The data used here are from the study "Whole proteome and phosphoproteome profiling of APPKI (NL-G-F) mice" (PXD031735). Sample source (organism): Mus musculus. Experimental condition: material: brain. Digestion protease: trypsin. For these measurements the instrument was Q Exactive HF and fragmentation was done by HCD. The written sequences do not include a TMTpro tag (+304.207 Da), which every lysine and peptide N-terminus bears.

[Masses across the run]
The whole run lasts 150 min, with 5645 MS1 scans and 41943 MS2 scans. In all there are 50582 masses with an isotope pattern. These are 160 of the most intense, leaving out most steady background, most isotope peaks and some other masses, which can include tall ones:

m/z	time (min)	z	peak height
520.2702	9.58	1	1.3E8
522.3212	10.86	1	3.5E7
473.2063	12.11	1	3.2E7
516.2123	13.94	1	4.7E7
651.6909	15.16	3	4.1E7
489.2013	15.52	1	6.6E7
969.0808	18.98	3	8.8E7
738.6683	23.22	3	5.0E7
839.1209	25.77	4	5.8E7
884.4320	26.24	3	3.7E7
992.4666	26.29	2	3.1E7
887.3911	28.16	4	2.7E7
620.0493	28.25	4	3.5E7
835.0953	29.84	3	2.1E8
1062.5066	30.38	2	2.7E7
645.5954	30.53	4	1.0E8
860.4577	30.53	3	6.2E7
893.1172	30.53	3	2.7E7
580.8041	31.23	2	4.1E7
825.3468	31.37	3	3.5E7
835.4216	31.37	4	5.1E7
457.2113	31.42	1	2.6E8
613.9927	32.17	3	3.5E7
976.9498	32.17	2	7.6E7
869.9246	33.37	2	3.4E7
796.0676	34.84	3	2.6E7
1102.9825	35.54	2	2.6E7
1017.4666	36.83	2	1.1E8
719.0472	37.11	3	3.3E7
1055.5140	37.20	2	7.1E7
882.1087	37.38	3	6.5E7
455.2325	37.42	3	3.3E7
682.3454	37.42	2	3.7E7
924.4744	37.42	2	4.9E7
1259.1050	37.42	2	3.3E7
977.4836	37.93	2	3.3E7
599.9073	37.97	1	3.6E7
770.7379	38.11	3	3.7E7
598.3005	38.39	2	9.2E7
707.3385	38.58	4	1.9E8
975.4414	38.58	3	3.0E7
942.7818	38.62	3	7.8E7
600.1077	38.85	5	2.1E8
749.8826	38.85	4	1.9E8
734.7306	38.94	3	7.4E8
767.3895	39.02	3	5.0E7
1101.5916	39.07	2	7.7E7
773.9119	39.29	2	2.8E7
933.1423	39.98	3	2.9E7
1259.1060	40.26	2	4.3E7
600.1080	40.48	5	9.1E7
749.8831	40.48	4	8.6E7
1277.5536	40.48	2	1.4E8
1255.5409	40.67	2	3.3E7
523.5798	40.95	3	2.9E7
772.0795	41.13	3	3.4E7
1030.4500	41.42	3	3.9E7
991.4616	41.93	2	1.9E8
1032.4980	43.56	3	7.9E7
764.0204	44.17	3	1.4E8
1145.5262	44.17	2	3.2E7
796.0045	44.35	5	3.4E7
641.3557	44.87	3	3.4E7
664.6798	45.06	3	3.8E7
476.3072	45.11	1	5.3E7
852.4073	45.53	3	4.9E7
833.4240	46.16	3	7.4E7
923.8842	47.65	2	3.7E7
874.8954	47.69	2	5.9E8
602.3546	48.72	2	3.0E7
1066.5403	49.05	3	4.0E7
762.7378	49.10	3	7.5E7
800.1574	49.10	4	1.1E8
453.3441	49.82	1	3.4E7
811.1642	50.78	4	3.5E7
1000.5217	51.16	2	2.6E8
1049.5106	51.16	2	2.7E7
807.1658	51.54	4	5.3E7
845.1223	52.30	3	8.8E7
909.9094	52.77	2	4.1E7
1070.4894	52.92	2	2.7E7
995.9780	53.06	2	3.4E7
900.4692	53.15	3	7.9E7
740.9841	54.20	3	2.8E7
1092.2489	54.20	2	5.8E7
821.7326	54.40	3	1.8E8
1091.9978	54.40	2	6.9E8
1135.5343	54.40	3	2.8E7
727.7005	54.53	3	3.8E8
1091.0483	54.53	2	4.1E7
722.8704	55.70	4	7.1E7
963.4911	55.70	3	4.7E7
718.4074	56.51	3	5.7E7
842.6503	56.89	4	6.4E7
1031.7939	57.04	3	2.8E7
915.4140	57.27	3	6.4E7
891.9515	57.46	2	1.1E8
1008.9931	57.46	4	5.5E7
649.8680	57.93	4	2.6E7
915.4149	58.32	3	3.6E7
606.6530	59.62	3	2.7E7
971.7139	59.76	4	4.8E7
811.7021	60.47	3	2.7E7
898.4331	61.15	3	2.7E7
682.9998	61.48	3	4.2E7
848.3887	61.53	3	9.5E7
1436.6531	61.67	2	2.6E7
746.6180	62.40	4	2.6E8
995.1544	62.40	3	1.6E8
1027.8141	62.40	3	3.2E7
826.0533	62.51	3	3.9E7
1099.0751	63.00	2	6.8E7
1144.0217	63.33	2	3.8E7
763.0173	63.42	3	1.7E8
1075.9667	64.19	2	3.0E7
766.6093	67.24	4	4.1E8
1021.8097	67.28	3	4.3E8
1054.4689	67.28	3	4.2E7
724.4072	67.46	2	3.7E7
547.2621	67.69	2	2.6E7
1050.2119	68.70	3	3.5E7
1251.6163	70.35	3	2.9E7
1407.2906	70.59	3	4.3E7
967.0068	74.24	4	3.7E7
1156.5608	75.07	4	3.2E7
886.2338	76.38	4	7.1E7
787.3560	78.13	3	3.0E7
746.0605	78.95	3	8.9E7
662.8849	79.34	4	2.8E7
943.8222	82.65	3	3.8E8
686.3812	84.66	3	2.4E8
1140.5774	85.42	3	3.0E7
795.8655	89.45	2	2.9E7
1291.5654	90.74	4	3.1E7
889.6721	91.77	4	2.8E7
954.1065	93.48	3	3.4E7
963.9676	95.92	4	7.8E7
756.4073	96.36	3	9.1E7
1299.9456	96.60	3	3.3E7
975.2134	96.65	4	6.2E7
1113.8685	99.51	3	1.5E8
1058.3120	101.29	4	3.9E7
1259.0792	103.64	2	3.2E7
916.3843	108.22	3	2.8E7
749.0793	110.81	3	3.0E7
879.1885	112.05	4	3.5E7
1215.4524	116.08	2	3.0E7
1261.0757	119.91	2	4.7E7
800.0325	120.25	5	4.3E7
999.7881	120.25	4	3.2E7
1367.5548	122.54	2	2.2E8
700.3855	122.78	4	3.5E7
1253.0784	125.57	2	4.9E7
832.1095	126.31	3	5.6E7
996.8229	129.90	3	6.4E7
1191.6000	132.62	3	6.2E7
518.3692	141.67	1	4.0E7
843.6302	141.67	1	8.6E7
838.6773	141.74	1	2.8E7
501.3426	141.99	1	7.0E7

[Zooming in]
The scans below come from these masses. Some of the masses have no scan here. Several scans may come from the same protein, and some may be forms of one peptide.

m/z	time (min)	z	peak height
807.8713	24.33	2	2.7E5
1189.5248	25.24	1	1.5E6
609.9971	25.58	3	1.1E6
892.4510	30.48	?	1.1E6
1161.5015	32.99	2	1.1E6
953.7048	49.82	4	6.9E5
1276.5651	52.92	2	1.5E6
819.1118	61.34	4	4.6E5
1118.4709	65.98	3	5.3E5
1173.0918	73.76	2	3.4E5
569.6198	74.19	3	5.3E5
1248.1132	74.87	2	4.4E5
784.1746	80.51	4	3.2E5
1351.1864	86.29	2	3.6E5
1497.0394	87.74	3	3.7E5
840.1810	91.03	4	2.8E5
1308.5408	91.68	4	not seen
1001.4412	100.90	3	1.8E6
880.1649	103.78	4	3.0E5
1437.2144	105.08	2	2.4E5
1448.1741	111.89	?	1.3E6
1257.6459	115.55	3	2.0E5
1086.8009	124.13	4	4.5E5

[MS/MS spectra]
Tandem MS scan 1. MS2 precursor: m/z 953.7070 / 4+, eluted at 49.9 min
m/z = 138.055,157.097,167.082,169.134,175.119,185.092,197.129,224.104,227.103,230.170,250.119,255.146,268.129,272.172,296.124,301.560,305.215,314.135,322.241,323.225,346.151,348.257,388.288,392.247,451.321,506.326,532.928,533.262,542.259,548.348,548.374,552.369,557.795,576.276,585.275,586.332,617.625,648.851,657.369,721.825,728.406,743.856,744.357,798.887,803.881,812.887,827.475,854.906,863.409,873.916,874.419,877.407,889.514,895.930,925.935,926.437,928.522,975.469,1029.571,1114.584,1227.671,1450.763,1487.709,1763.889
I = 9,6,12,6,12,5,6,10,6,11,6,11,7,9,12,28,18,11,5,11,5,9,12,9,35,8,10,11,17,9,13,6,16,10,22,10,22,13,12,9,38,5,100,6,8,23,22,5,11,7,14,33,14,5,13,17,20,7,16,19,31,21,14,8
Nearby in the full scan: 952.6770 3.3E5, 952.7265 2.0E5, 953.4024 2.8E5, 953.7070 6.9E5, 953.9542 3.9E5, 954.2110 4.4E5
Match: SRPPEQDGSGGDHEPVPSEPGS[Phospho]PTTTVAATAAAPR at M+1
Est. probability: 0.95
Interpreted peaks: 744.36: b(12)++; 728.41: y(8); 877.41: b(14)++; 1227.67: y(13); 812.89: b(13)++; 585.28: b(14)+++; 617.63: b(15)+++; 827.48: y(9); 1450.76: y(16)-H3PO4; 928.52: y(10); 1114.58: b(7); 305.22: intact tag; 926.44: b(15)++ iso1; 542.26: b(13)+++; 557.80: b(7)++; 1029.57: y(11); 874.42: y(18)-H2O++ iso1; 1487.71: b(12); 925.94: b(15)++; 648.85: y(14)-H3PO4++; 175.12: y(1); 167.08: int. PS-H2O; 657.37: y(7); 296.12: int. PSE-H2O; 314.14: int. PSE; 255.15: y(2)-NH3; 586.33: y(6); 272.17: y(2); 392.25: b(1); 548.35: b(2); 803.88: b(13)-H2O++; 1763.89: y(19)-H3PO4; 975.47: b(16)++; 873.92: y(18)-H2O++; 169.13: int. PV-CO; 197.13: int. PV; 157.10: int. PS-CO; 227.10: int. PE; 185.09: int. PS

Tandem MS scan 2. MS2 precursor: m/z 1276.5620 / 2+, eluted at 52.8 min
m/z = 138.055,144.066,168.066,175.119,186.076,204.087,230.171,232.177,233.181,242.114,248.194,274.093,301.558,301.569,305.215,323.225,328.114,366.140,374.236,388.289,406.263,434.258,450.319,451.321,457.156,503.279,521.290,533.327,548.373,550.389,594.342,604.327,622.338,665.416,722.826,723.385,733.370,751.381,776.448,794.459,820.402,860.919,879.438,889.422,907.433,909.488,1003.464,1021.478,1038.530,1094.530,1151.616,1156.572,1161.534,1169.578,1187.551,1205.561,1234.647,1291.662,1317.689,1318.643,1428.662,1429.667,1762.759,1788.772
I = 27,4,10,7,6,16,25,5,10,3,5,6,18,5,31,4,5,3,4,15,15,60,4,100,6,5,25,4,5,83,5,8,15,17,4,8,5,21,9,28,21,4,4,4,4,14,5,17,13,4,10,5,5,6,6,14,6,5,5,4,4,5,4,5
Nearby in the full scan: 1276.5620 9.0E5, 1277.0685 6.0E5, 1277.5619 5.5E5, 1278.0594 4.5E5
Match: ESTESS[Phospho]NTT[Phospho]IEDEDVK
Est. probability: 0.40
Could also be: ESTES[Phospho]SNTT[Phospho]IEDEDVK (confidence 0.35); ESTESSNT[Phospho]T[Phospho]IEDEDVK (confidence 0.15)
Interpreted peaks (first sequence): 451.32: y(1); 550.39: y(2); 434.26: b(1); 305.22: intact tag; 794.46: y(4); 521.29: b(2); 751.38: b(4); 820.40: b(5)-H2O; 1021.48: b(7)-H3PO4; 665.42: y(3); 406.26: a(1); 622.34: b(3); 909.49: y(5); 1038.53: y(6); 1151.62: y(7); 776.45: y(4)-H2O; 604.33: b(3)-H2O; 723.39: a(4); 1234.65: y(8)-H3PO4; 503.28: b(2)-H2O; 594.34: a(3); 733.37: b(4)-H2O; 907.43: b(6)-H3PO4

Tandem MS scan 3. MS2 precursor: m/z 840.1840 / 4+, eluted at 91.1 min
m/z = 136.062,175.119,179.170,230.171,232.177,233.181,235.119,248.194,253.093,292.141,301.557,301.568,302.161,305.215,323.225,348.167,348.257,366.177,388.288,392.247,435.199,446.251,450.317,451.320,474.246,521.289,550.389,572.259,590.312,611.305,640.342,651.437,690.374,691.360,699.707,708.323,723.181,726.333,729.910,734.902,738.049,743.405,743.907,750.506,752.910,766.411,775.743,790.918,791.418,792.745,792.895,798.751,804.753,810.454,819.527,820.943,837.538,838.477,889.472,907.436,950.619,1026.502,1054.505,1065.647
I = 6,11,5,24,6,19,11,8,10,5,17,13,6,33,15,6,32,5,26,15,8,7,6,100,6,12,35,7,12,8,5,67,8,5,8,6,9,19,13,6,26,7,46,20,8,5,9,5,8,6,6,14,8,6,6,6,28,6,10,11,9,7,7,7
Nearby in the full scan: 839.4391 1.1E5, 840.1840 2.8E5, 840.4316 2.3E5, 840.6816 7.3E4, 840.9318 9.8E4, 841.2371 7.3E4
Match: SES[Phospho]TSEFKPGHS[Phospho]LHDLSVTVK
Est. probability: 0.65
Could also be: SEST[Phospho]SEFKPGHS[Phospho]LHDLSVTVK (confidence 0.15); SESTS[Phospho]EFKPGHS[Phospho]LHDLSVTVK (confidence 0.15)
Interpreted peaks (first sequence): 451.32: y(1); 651.44: y(3); 743.91: b(8)-H3PO4++; 550.39: y(2); 305.22: intact tag; 837.54: y(5); 750.51: y(4); 392.25: b(1); 521.29: b(2); 590.31: b(3)-H3PO4; 907.44: b(6)-H3PO4; 889.47: b(11)-H3PO4++; 253.09: int. HD; 950.62: y(6); 1054.51: b(7)-H3PO4; 1065.65: y(7); 792.90: b(8)++; 819.53: y(5)-H2O; 820.94: b(10)-H3PO4++; 838.48: y(13)-H3PO4++; 292.14: int. PGH; 366.18: int. LHD; 691.36: b(4)-H3PO4

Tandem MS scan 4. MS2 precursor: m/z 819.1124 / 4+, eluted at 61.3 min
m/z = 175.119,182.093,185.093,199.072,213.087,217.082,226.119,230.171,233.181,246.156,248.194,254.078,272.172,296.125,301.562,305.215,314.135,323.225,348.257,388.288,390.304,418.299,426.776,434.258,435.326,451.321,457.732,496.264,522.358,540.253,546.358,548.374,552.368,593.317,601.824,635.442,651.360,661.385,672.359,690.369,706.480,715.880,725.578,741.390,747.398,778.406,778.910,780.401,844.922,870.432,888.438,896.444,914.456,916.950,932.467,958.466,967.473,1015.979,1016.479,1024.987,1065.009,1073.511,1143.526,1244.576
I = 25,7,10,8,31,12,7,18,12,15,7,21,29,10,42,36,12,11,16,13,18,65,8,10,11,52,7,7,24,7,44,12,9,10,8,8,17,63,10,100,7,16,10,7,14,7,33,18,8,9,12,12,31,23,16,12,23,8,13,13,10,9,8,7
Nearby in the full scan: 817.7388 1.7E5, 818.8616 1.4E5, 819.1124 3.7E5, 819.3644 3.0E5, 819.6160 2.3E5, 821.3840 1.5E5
Match: LQDSS[Phospho]DPDTGSEEEVSSRLS[Phospho]PPHSPR
Est. probability: 0.40
Could also be: LQDS[Phospho]SDPDTGSEEEVSSRLS[Phospho]PPHSPR (confidence 0.35); LQDSS[Phospho]DPDTGSEEEVSS[Phospho]RLSPPHSPR (confidence 0.05); LQDSS[Phospho]DPDTGSEEEVS[Phospho]SRLSPPHSPR (confidence 0.05)
Interpreted peaks (first sequence): 690.37: y(6); 418.30: b(1); 661.39: b(3); 546.36: b(2); 305.22: intact tag; 213.09: int. DP; 272.17: y(2); 175.12: y(1); 967.47: y(18)-H3PO4++; 916.95: y(17)-H3PO4++; 390.30: a(1); 780.40: y(14)-H3PO4++; 651.36: y(12)-H3PO4++; 715.88: y(13)-H3PO4++; 932.47: b(6)-H3PO4; 1024.99: y(19)-H3PO4++; 217.08: int. DT; 888.44: y(16)-H3PO4++; 314.14: int. PDT; 185.09: int. SP; 296.13: int. PDT-H2O; 672.36: y(6)-H2O; 593.32: y(5); 1073.51: y(20)-H3PO4++; 601.82: y(11)-H3PO4++; 199.07: int. DT-H2O; 844.92: y(15)-H3PO4++; 496.26: y(4)

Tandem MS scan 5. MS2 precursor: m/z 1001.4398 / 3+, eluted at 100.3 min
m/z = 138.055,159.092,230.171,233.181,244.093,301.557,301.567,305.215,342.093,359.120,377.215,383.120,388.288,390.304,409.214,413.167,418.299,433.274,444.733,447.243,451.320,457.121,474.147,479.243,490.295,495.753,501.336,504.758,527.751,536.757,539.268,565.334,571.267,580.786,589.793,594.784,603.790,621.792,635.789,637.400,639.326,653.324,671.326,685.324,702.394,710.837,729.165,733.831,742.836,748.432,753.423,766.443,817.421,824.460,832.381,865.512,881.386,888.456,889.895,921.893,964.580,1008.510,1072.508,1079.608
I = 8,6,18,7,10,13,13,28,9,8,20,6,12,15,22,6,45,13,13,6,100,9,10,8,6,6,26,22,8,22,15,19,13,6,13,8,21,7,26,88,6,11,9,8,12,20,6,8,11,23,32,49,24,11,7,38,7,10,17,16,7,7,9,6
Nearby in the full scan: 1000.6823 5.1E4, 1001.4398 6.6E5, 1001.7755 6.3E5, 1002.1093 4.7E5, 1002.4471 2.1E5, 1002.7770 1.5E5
Match: LM[Oxidation]HDAS[Phospho]DS[Phospho]EVDQDDVVEWK
Est. probability: 0.99
Interpreted peaks: 451.32: y(1); 637.40: y(2); 766.44: y(3); 418.30: b(1); 865.51: y(4); 753.42: b(4)-CH4SO; 305.22: intact tag; 501.34: b(2)-CH4SO; 817.42: b(4); 748.43: y(3)-H2O; 536.76: b(7)-H3PO4++; 409.21: b(4)++; 565.33: b(2); 390.30: a(1); 444.73: b(5)++; 702.39: b(3); 824.46: b(5)-CH4SO; 474.15: int. DQDD; 888.46: b(5); 244.09: int. DQ; 1072.51: b(7)-H3PO4; 359.12: int. DQD; 479.24: b(6)-H3PO4++; 964.58: y(5); 1079.61: y(6); 159.09: immonium W

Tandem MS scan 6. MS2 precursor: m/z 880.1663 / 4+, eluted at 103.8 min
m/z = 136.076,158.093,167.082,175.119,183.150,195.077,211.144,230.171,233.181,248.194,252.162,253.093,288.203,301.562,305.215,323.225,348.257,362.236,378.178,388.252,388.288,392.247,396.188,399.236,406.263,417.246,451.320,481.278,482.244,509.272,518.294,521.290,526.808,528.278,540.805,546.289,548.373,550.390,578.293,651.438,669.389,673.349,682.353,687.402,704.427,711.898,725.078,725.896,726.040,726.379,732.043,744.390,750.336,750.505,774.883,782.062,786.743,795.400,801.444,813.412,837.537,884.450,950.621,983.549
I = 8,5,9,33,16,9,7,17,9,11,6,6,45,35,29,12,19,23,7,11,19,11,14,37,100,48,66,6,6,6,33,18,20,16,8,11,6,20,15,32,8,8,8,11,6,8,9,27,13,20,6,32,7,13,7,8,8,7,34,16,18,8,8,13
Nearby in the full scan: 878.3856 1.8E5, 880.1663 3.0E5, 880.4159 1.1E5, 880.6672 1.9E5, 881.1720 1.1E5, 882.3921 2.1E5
Match: SES[Phospho]T[Phospho]S[Phospho]EFKPGHS[Phospho]LHDLSVTVK
Est. probability: 0.75
Interpreted peaks: 451.32: y(1); 651.44: y(3); 305.22: intact tag; 550.39: y(2); 521.29: b(2); 837.54: y(5); 750.51: y(4); 392.25: b(1); 950.62: y(6)

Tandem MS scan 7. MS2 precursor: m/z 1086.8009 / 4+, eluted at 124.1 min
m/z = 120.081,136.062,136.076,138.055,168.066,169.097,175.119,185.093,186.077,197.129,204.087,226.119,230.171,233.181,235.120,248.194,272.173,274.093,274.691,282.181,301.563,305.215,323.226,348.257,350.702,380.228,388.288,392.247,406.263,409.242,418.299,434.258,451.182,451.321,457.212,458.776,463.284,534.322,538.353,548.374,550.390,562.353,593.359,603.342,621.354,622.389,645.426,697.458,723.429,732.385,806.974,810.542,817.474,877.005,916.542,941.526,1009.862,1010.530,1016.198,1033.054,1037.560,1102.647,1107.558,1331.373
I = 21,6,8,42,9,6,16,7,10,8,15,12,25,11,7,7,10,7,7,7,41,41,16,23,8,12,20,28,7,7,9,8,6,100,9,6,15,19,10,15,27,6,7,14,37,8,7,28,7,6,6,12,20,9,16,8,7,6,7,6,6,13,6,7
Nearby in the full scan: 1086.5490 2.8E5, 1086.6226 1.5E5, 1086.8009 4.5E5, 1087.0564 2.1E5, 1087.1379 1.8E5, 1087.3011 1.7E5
Match: SAASPVVIS[Phospho]IPERASESS[Phospho]SEEKDDYEIFVK at M+2
Est. probability: 0.15
Could also be: SAASPVVIS[Phospho]IPERASES[Phospho]SSEEKDDYEIFVK at M+2 (confidence 0.15); SAASPVVIS[Phospho]IPERASESSS[Phospho]EEKDDYEIFVK at M+2 (confidence 0.10); SAASPVVIS[Phospho]IPERAS[Phospho]ESSSEEKDDYEIFVK at M+2 (confidence 0.10)
Interpreted peaks (first sequence): 451.32: y(1); 305.22: intact tag; 621.35: b(4); 392.25: b(1); 697.46: y(3); 550.39: y(2); 120.08: immonium F; 817.47: b(6); 534.32: b(3); 916.54: b(7); 463.28: b(2); 603.34: b(4)-H2O; 1102.65: y(6); 810.54: y(4); 136.08: immonium Y; 593.36: a(4)

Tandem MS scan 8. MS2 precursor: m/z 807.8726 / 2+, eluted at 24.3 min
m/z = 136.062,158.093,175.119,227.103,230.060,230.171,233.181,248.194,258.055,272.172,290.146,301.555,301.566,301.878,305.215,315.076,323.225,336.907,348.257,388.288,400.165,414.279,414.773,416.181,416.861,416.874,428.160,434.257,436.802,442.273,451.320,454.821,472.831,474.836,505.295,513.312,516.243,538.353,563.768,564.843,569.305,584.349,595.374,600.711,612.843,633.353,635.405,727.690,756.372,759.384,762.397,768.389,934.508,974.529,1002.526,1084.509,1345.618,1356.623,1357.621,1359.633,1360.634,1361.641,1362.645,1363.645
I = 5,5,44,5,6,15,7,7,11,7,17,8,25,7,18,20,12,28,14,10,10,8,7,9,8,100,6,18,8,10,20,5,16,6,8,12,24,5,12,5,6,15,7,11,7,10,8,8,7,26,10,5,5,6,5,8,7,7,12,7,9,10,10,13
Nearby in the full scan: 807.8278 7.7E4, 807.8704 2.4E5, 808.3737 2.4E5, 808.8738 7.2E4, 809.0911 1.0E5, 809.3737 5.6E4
Match: EAQELGS[Phospho]PEDR
Est. probability: 0.99
Interpreted peaks: 175.12: y(1); 516.24: y(4); 434.26: b(1); 305.22: intact tag; 290.15: y(2); 633.35: b(3); 762.40: b(4); 505.30: b(2); 158.09: y(1)-NH3

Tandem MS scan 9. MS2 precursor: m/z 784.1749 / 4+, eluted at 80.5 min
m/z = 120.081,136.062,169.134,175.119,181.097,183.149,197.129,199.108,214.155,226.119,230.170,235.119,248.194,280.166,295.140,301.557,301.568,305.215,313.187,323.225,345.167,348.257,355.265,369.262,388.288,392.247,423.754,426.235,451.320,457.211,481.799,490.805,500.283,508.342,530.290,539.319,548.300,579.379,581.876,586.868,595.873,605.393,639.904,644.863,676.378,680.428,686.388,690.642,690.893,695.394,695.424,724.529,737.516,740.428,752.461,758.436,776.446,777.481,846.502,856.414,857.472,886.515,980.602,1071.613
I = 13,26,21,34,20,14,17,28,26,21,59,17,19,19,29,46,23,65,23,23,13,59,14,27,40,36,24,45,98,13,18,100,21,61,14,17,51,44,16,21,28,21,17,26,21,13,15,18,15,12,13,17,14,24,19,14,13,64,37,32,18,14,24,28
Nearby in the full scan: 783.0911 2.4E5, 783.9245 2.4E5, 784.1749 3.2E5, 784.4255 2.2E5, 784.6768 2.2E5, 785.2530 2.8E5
Match: SSS[Phospho]PLPTVQLHPQS[Phospho]PTAGKK at M+1
Est. probability: 0.70
Could also be: SS[Phospho]SPLPTVQLHPQS[Phospho]PTAGKK at M+1 (confidence 0.05)
Interpreted peaks (first sequence): 451.32: y(1); 305.22: intact tag; 548.30: b(3)-H3PO4; 392.25: b(1); 856.41: b(5); 605.39: y(6)++; 752.46: y(9)-H3PO4++; 639.90: y(7)-H3PO4++; 758.44: b(5)-H3PO4

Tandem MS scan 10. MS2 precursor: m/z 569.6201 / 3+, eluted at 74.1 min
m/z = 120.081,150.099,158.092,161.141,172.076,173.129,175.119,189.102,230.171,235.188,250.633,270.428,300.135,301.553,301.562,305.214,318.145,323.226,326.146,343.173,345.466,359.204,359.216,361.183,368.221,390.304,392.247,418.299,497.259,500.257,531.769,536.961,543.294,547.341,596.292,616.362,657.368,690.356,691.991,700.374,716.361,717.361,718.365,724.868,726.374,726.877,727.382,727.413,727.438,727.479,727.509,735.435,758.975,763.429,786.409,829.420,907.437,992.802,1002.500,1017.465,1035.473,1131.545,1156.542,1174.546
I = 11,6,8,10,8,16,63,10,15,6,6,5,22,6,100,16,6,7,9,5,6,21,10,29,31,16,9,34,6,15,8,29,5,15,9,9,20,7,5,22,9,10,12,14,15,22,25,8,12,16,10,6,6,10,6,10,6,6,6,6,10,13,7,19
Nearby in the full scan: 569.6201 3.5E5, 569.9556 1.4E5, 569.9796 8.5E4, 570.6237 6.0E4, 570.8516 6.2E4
Match: LES[Phospho]FESLRGER
Est. probability: 0.95
Interpreted peaks: 175.12: y(1); 418.30: b(1); 536.96: parent-H3PO4+++; 361.18: y(3); 700.37: y(6)-NH3; 359.20: y(6)++; 390.30: a(1); 305.21: intact tag; 547.34: b(2); 500.26: y(4)-NH3; 120.08: immonium F; 829.42: y(7)-NH3; 763.43: b(4)-H3PO4; 596.29: y(10)-H3PO4++; 616.36: b(3)-H3PO4; 158.09: y(1)-NH3; 531.77: y(9)-H3PO4++; 497.26: y(8)++; 250.63: y(4)-NH3++; 343.17: y(3)-H2O

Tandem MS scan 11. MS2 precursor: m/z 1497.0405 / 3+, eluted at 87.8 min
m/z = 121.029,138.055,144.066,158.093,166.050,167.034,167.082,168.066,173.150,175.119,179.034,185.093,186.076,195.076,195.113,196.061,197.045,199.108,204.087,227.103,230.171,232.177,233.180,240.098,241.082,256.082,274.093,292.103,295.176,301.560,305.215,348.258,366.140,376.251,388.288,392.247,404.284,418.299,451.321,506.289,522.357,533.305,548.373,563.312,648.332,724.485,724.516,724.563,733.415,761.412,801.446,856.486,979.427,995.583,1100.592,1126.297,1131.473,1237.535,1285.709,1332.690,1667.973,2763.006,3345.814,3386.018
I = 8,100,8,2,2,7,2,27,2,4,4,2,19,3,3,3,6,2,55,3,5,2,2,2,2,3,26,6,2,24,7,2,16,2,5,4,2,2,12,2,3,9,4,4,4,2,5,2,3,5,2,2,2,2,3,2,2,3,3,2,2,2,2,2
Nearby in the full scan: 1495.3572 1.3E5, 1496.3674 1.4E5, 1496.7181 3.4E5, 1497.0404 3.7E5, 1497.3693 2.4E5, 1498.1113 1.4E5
Match: SNGPTPELLASS[Phospho]PPDNKSPDEATAADQESEDDLSASR at M+2
Est. probability: 0.35
Could also be: SNGPTPELLASSPPDNKS[Phospho]PDEATAADQESEDDLSASR at M+2 (confidence 0.30); SNGPTPELLASSPPDNKSPDEAT[Phospho]AADQESEDDLSASR at M+2 (confidence 0.10); SNGPTPELLAS[Phospho]SPPDNKSPDEATAADQESEDDLSASR at M+2 (confidence 0.10)
Interpreted peaks (first sequence): 533.31: y(5); 305.22: intact tag; 761.41: b(5); 175.12: y(1); 648.33: y(6); 392.25: b(1); 563.31: b(3); 1100.59: b(8); 733.42: a(5); 506.29: b(2); 158.09: y(1)-NH3; 979.43: y(9)

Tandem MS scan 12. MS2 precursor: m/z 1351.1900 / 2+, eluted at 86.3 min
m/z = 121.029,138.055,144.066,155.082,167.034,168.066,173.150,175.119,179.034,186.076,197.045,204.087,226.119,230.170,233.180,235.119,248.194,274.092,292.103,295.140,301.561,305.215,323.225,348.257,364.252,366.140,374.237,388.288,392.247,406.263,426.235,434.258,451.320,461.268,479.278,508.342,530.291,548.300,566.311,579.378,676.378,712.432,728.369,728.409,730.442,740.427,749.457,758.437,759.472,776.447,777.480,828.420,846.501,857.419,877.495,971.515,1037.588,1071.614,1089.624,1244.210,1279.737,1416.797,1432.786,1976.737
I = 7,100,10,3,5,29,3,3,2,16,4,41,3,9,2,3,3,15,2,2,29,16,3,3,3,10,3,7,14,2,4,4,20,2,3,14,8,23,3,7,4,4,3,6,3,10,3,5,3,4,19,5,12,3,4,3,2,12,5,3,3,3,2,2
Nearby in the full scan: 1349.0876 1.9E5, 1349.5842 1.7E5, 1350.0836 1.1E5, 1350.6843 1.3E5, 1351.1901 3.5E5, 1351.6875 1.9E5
Match: SSSPLPT[Phospho]VQLHPQS[Phospho]PTAGK at M+1
Est. probability: 0.85
Could also be: SSS[Phospho]PLPTVQLHPQS[Phospho]PTAGK at M+1 (confidence 0.10)
Interpreted peaks (first sequence): 548.30: b(3)-H2O; 451.32: y(1); 777.48: y(5); 305.22: intact tag; 508.34: y(2); 392.25: b(1); 846.50: y(6)-H3PO4; 1071.61: y(8)-H3PO4; 579.38: y(3); 758.44: b(5)-H2O; 776.45: b(5); 364.25: a(1); 759.47: y(5)-H2O; 479.28: b(2); 566.31: b(3); 461.27: b(2)-H2O

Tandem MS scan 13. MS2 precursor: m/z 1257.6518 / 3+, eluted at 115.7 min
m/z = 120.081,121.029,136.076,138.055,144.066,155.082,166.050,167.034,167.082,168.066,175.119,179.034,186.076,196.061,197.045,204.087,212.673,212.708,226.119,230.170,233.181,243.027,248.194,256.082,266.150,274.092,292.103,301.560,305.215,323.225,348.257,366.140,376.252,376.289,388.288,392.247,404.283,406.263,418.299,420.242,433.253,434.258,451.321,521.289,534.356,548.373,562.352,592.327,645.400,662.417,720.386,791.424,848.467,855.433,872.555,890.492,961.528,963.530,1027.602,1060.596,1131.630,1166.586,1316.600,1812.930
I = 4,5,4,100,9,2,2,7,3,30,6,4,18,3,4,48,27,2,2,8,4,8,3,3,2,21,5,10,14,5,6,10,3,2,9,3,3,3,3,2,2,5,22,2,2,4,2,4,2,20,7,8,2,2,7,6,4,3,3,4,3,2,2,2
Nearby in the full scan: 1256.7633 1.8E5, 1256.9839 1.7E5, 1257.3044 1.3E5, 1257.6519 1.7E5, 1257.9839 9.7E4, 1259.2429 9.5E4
Match: ESAQAVAVALS[Phospho]PKESSEDT[Phospho]EVPLPNK at M+2
Est. probability: 0.25
Could also be: ESAQAVAVALS[Phospho]PKES[Phospho]SEDTEVPLPNK at M+2 (confidence 0.20); ESAQAVAVALS[Phospho]PKESS[Phospho]EDTEVPLPNK at M+2 (confidence 0.20); ESAQAVAVALSPKES[Phospho]SEDT[Phospho]EVPLPNK at M+2 (confidence 0.10)
Interpreted peaks (first sequence): 451.32: y(1); 662.42: y(3); 305.22: intact tag; 791.42: b(5); 720.39: b(4); 872.56: y(5); 890.49: b(6); 434.26: b(1); 961.53: b(7); 1060.60: b(8); 592.33: b(3); 406.26: a(1); 1131.63: b(9); 521.29: b(2)

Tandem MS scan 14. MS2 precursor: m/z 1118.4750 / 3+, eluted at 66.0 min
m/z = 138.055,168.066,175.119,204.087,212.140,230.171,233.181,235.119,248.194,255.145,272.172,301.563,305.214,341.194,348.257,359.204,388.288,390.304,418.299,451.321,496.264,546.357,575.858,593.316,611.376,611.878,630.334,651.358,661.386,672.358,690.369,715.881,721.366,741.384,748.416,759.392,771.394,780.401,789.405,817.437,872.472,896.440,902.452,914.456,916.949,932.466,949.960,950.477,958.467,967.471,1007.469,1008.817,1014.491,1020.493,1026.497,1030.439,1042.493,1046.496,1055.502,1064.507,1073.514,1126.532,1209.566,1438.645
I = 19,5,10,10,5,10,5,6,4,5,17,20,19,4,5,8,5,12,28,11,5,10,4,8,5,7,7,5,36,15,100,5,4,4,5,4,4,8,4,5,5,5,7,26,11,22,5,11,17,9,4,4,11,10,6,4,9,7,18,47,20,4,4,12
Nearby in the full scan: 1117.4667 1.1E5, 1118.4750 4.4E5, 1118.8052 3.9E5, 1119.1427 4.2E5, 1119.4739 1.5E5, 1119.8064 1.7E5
Match: LQDSS[Phospho]DPDT[Phospho]GSEEEVSSRLS[Phospho]PPHSPR
Est. probability: 0.85
Could also be: LQDSS[Phospho]DPDTGS[Phospho]EEEVSSRLS[Phospho]PPHSPR (confidence 0.10)
Interpreted peaks (first sequence): 690.37: y(6); 661.39: b(3); 418.30: b(1); 932.47: b(6)-H3PO4; 305.21: intact tag; 272.17: y(2); 672.36: y(6)-H2O; 390.30: a(1); 916.95: y(17)-H3PO4++; 546.36: b(2); 175.12: y(1); 780.40: y(14)-H3PO4++; 593.32: y(5); 359.20: y(3); 235.12: int. PH; 817.44: b(5)-H3PO4; 496.26: y(4); 872.47: y(8)-H3PO4; 715.88: y(13)-H3PO4++; 255.15: y(2)-NH3; 748.42: b(4); 651.36: y(12)-H3PO4++; 1030.44: b(6); 341.19: y(3)-H2O; 759.39: y(7)-H3PO4

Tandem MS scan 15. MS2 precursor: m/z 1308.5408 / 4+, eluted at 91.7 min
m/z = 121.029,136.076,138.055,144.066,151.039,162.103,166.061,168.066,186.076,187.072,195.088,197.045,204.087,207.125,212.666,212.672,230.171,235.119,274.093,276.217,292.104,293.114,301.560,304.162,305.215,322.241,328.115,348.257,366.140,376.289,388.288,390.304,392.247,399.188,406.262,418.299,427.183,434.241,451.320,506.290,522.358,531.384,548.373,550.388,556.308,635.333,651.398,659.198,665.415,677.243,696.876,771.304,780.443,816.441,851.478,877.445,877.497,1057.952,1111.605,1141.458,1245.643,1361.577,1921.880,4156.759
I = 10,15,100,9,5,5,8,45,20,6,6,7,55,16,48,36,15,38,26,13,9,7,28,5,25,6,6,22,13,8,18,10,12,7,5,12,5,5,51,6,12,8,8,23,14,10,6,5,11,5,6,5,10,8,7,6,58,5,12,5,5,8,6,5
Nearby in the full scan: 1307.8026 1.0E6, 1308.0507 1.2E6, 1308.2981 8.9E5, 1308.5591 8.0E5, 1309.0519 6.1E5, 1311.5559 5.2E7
Match: no reliable match

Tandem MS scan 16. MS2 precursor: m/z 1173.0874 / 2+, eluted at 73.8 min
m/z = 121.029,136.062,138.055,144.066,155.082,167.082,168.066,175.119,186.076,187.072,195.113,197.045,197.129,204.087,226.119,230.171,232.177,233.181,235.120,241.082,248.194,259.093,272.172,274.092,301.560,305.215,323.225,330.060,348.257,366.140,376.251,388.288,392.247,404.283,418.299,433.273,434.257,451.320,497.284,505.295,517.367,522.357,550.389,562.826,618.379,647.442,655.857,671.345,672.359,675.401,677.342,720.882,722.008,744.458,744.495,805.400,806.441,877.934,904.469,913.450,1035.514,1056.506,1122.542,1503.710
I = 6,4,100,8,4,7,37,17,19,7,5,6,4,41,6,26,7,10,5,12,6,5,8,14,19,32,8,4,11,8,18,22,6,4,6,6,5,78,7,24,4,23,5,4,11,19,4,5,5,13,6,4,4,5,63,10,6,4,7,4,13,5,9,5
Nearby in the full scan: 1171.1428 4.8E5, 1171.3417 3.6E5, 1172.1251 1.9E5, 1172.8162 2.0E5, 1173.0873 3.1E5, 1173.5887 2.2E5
Match: AELGMNDSPSQS[Phospho]PPVK
Est. probability: 0.75
Could also be: AELGMNDSPS[Phospho]QSPPVK (confidence 0.15)
Interpreted peaks (first sequence): 451.32: y(1); 744.50: y(4); 305.22: intact tag; 505.30: b(2); 647.44: y(3); 376.25: b(1); 675.40: b(4); 1035.51: b(7); 348.26: a(1); 618.38: b(3); 1122.54: b(8); 806.44: b(5); 550.39: y(2); 1503.71: b(12)-H3PO4

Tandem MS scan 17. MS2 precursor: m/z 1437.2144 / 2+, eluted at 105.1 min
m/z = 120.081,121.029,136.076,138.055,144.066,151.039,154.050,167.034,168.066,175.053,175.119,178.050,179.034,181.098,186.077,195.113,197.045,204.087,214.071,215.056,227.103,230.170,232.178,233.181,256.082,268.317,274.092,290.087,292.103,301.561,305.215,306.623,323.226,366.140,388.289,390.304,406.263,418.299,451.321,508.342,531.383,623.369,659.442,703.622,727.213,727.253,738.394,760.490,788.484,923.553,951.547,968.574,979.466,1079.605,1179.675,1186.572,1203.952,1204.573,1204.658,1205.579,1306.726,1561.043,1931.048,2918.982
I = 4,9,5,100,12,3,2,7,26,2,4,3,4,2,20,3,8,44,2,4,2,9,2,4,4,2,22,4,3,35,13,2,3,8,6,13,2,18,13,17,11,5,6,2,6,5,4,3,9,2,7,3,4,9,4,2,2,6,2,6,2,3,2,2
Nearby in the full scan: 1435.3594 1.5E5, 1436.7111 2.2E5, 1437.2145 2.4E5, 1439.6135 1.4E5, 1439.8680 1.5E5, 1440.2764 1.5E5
Match: ILQEYQVQYTPQGDS[Phospho]DDGK at M+1
Est. probability: 0.85
Could also be: ILQEYQVQYT[Phospho]PQGDSDDGK at M+1 (confidence 0.05)
Interpreted peaks (first sequence): 418.30: b(1); 508.34: y(2); 390.30: a(1); 451.32: y(1); 305.22: intact tag; 531.38: b(2); 1079.61: b(6); 788.48: b(4); 951.55: b(5); 659.44: b(3); 1205.58: y(9)-H3PO4 iso1; 1204.57: y(9)-H3PO4; 623.37: y(3); 136.08: immonium Y; 979.47: y(7)-H3PO4; 738.39: y(4); 760.49: a(4); 1306.73: b(8); 923.55: a(5)

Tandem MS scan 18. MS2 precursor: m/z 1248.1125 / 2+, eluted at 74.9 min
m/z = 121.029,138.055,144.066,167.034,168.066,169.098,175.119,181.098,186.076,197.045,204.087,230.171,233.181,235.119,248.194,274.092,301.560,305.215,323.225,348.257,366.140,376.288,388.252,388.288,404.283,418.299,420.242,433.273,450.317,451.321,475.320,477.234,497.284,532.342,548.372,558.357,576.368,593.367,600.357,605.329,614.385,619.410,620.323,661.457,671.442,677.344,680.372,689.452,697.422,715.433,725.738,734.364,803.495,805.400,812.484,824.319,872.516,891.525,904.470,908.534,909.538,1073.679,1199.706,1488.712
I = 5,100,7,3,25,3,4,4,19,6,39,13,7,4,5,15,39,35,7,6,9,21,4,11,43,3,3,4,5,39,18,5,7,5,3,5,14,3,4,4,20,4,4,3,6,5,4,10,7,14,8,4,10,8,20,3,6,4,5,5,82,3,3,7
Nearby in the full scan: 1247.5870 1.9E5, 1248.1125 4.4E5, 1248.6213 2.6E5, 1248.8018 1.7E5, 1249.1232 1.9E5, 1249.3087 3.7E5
Match: VATLNS[Phospho]EEENDPPTYK
Est. probability: 0.99
Interpreted peaks: 909.54: y(5); 404.28: b(1); 451.32: y(1); 305.22: intact tag; 376.29: a(1); 614.39: y(2); 812.48: y(4); 475.32: b(2); 715.43: y(3); 576.37: b(3); 689.45: b(4); 803.50: b(5); 1488.71: b(11)-H3PO4; 697.42: y(3)-H2O; 671.44: b(4)-H2O; 872.52: b(6)-H3PO4; 558.36: b(3)-H2O; 891.53: y(5)-H2O; 548.37: a(3); 661.46: a(4)

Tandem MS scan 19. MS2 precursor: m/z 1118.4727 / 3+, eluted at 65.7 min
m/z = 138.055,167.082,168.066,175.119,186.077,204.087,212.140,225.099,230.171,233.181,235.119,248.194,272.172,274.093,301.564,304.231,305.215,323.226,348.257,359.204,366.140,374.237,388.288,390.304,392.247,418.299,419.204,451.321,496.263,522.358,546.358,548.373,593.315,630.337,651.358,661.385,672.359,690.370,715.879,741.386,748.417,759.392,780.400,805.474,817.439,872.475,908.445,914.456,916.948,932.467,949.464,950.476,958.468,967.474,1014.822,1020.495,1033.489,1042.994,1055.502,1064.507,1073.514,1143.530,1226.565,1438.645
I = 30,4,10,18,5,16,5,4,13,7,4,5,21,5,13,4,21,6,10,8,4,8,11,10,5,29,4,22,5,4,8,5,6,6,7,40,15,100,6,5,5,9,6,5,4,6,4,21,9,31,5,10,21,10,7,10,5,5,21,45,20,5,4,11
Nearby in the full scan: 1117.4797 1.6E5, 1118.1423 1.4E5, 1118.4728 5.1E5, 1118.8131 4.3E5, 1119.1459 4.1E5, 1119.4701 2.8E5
Same precursor as scan 14 and at about the same time. Shared peaks include scan 14's b(3), b(4), y(1), y(2), y(3), y(4), y(5) and y(6).
Match: LQDSS[Phospho]DPDT[Phospho]GSEEEVSSRLS[Phospho]PPHSPR
Est. probability: 0.65
Could also be: LQDSSDPDT[Phospho]GS[Phospho]EEEVSSRLS[Phospho]PPHSPR (confidence 0.20); LQDSS[Phospho]DPDTGS[Phospho]EEEVSSRLS[Phospho]PPHSPR (confidence 0.05)
Interpreted peaks (first sequence): 690.37: y(6); 661.39: b(3); 932.47: b(6)-H3PO4; 418.30: b(1); 305.22: intact tag; 272.17: y(2); 175.12: y(1); 672.36: y(6)-H2O; 390.30: a(1); 759.39: y(7)-H3PO4; 916.95: y(17)-H3PO4++; 546.36: b(2); 359.20: y(3); 651.36: y(12)-H3PO4++; 872.48: y(8)-H3PO4; 780.40: y(14)-H3PO4++; 715.88: y(13)-H3PO4++; 593.32: y(5); 748.42: b(4); 496.26: y(4); 817.44: b(5)-H3PO4; 235.12: int. PH; 419.20: int. PPHS; 225.10: int. HS

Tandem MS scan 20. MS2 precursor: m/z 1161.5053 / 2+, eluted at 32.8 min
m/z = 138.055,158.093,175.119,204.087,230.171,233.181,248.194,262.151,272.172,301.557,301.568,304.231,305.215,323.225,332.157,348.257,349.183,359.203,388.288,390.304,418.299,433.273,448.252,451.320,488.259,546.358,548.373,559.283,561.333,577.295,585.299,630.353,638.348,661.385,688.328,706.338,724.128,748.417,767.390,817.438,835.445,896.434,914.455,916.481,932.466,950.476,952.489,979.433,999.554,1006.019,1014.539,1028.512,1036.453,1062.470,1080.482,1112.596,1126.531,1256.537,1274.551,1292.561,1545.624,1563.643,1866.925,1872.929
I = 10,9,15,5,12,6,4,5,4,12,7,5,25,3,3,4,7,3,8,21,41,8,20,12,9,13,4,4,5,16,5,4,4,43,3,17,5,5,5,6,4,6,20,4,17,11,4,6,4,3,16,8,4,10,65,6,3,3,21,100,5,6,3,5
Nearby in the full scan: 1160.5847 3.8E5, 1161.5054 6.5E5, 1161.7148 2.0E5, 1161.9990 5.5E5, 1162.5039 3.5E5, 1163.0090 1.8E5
Relative to scan 14, this peptide measures about 1031.41 Da lighter. Shared peaks include scan 14's b(1), b(2), b(3), b(4) and y(1).
Match: LQDSS[Phospho]DPDTGSEEEVSSR
Est. probability: 0.90
Could also be: LQDSSDPDT[Phospho]GSEEEVSSR (confidence 0.05)
Interpreted peaks (first sequence): 1292.56: y(12); 1080.48: y(10); 661.39: b(3); 418.30: b(1); 305.22: intact tag; 390.30: a(1); 1274.55: y(12)-H2O; 448.25: y(4); 932.47: b(6)-H3PO4; 706.34: y(6); 577.30: y(5); 175.12: y(1); 546.36: b(2); 1062.47: y(10)-H2O; 158.09: y(1)-NH3; 349.18: y(3); 979.43: y(9); 1563.64: y(15)-H3PO4; 817.44: b(5)-H3PO4; 748.42: b(4); 262.15: y(2); 559.28: y(5)-H2O; 688.33: y(6)-H2O; 332.16: y(3)-NH3

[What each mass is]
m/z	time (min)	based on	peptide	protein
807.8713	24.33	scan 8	EAQELGS[Phospho]PEDR	Arhgef2
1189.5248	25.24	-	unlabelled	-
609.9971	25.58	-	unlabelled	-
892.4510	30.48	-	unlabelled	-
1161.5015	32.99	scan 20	LQDSS[Phospho]DPDTGSEEEVSSR (site uncertain)	Arhgef2
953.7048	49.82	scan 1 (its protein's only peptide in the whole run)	SRPPEQDGSGGDHEPVPSEPGS[Phospho]PTTTVAATAAAPR at M+1	Fam8a1 (rests on one peptide)
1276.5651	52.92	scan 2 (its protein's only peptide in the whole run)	ESTESS[Phospho]NTT[Phospho]IEDEDVK (site uncertain)	Camk2d (rests on one peptide)
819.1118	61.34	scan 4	LQDSS[Phospho]DPDTGSEEEVSSRLS[Phospho]PPHSPR (site uncertain)	Arhgef2
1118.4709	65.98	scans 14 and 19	LQDSS[Phospho]DPDT[Phospho]GSEEEVSSRLS[Phospho]PPHSPR (site uncertain)	Arhgef2
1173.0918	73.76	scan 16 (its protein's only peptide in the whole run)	AELGMNDSPSQS[Phospho]PPVK (site uncertain)	Acss2 (rests on one peptide)
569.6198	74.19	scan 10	LES[Phospho]FESLRGER	Arhgef2
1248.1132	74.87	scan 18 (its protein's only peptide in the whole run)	VATLNS[Phospho]EEENDPPTYK	Hdlbp (rests on one peptide)
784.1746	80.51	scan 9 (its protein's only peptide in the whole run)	SSS[Phospho]PLPTVQLHPQS[Phospho]PTAGKK at M+1 (uncertain)	Pcdh7, if the peptide is right (rests on one peptide)
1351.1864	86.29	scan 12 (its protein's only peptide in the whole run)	SSSPLPT[Phospho]VQLHPQS[Phospho]PTAGK at M+1 (site uncertain)	Pcdh7 (rests on one peptide)
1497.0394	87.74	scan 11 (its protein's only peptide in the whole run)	SNGPTPELLASS[Phospho]PPDNKSPDEATAADQESEDDLSASR at M+2 (site uncertain)	Farp1 (rests on one peptide)
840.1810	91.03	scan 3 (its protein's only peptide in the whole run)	SES[Phospho]TSEFKPGHS[Phospho]LHDLSVTVK (site uncertain)	Gpr34 (rests on one peptide)
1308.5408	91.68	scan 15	unlabelled	-
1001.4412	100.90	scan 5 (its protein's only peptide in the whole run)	LM[Oxidation]HDAS[Phospho]DS[Phospho]EVDQDDVVEWK	Adnp (rests on one peptide)
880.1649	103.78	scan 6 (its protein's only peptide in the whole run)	SES[Phospho]T[Phospho]S[Phospho]EFKPGHS[Phospho]LHDLSVTVK (uncertain)	Gpr34, if the peptide is right (rests on one peptide)
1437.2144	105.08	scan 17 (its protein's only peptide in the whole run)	ILQEYQVQYTPQGDS[Phospho]DDGK at M+1 (site uncertain)	Gls (rests on one peptide)
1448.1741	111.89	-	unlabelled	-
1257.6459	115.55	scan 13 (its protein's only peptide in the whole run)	ESAQAVAVALS[Phospho]PKESSEDT[Phospho]EVPLPNK at M+2 (only a guess)	Son, if the peptide is right (rests on one peptide)
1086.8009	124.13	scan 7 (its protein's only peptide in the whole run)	SAASPVVIS[Phospho]IPERASESS[Phospho]SEEKDDYEIFVK at M+2 (only a guess)	Son, if the peptide is right (rests on one peptide)

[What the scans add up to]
- Scans 4, 8, 10, 14, 19 and 20: 4 peptides of Rho guanine nucleotide exchange factor 2 (Arhgef2, Q60875). These scans cover residues 644-654 and 925-961 of its 985 residues.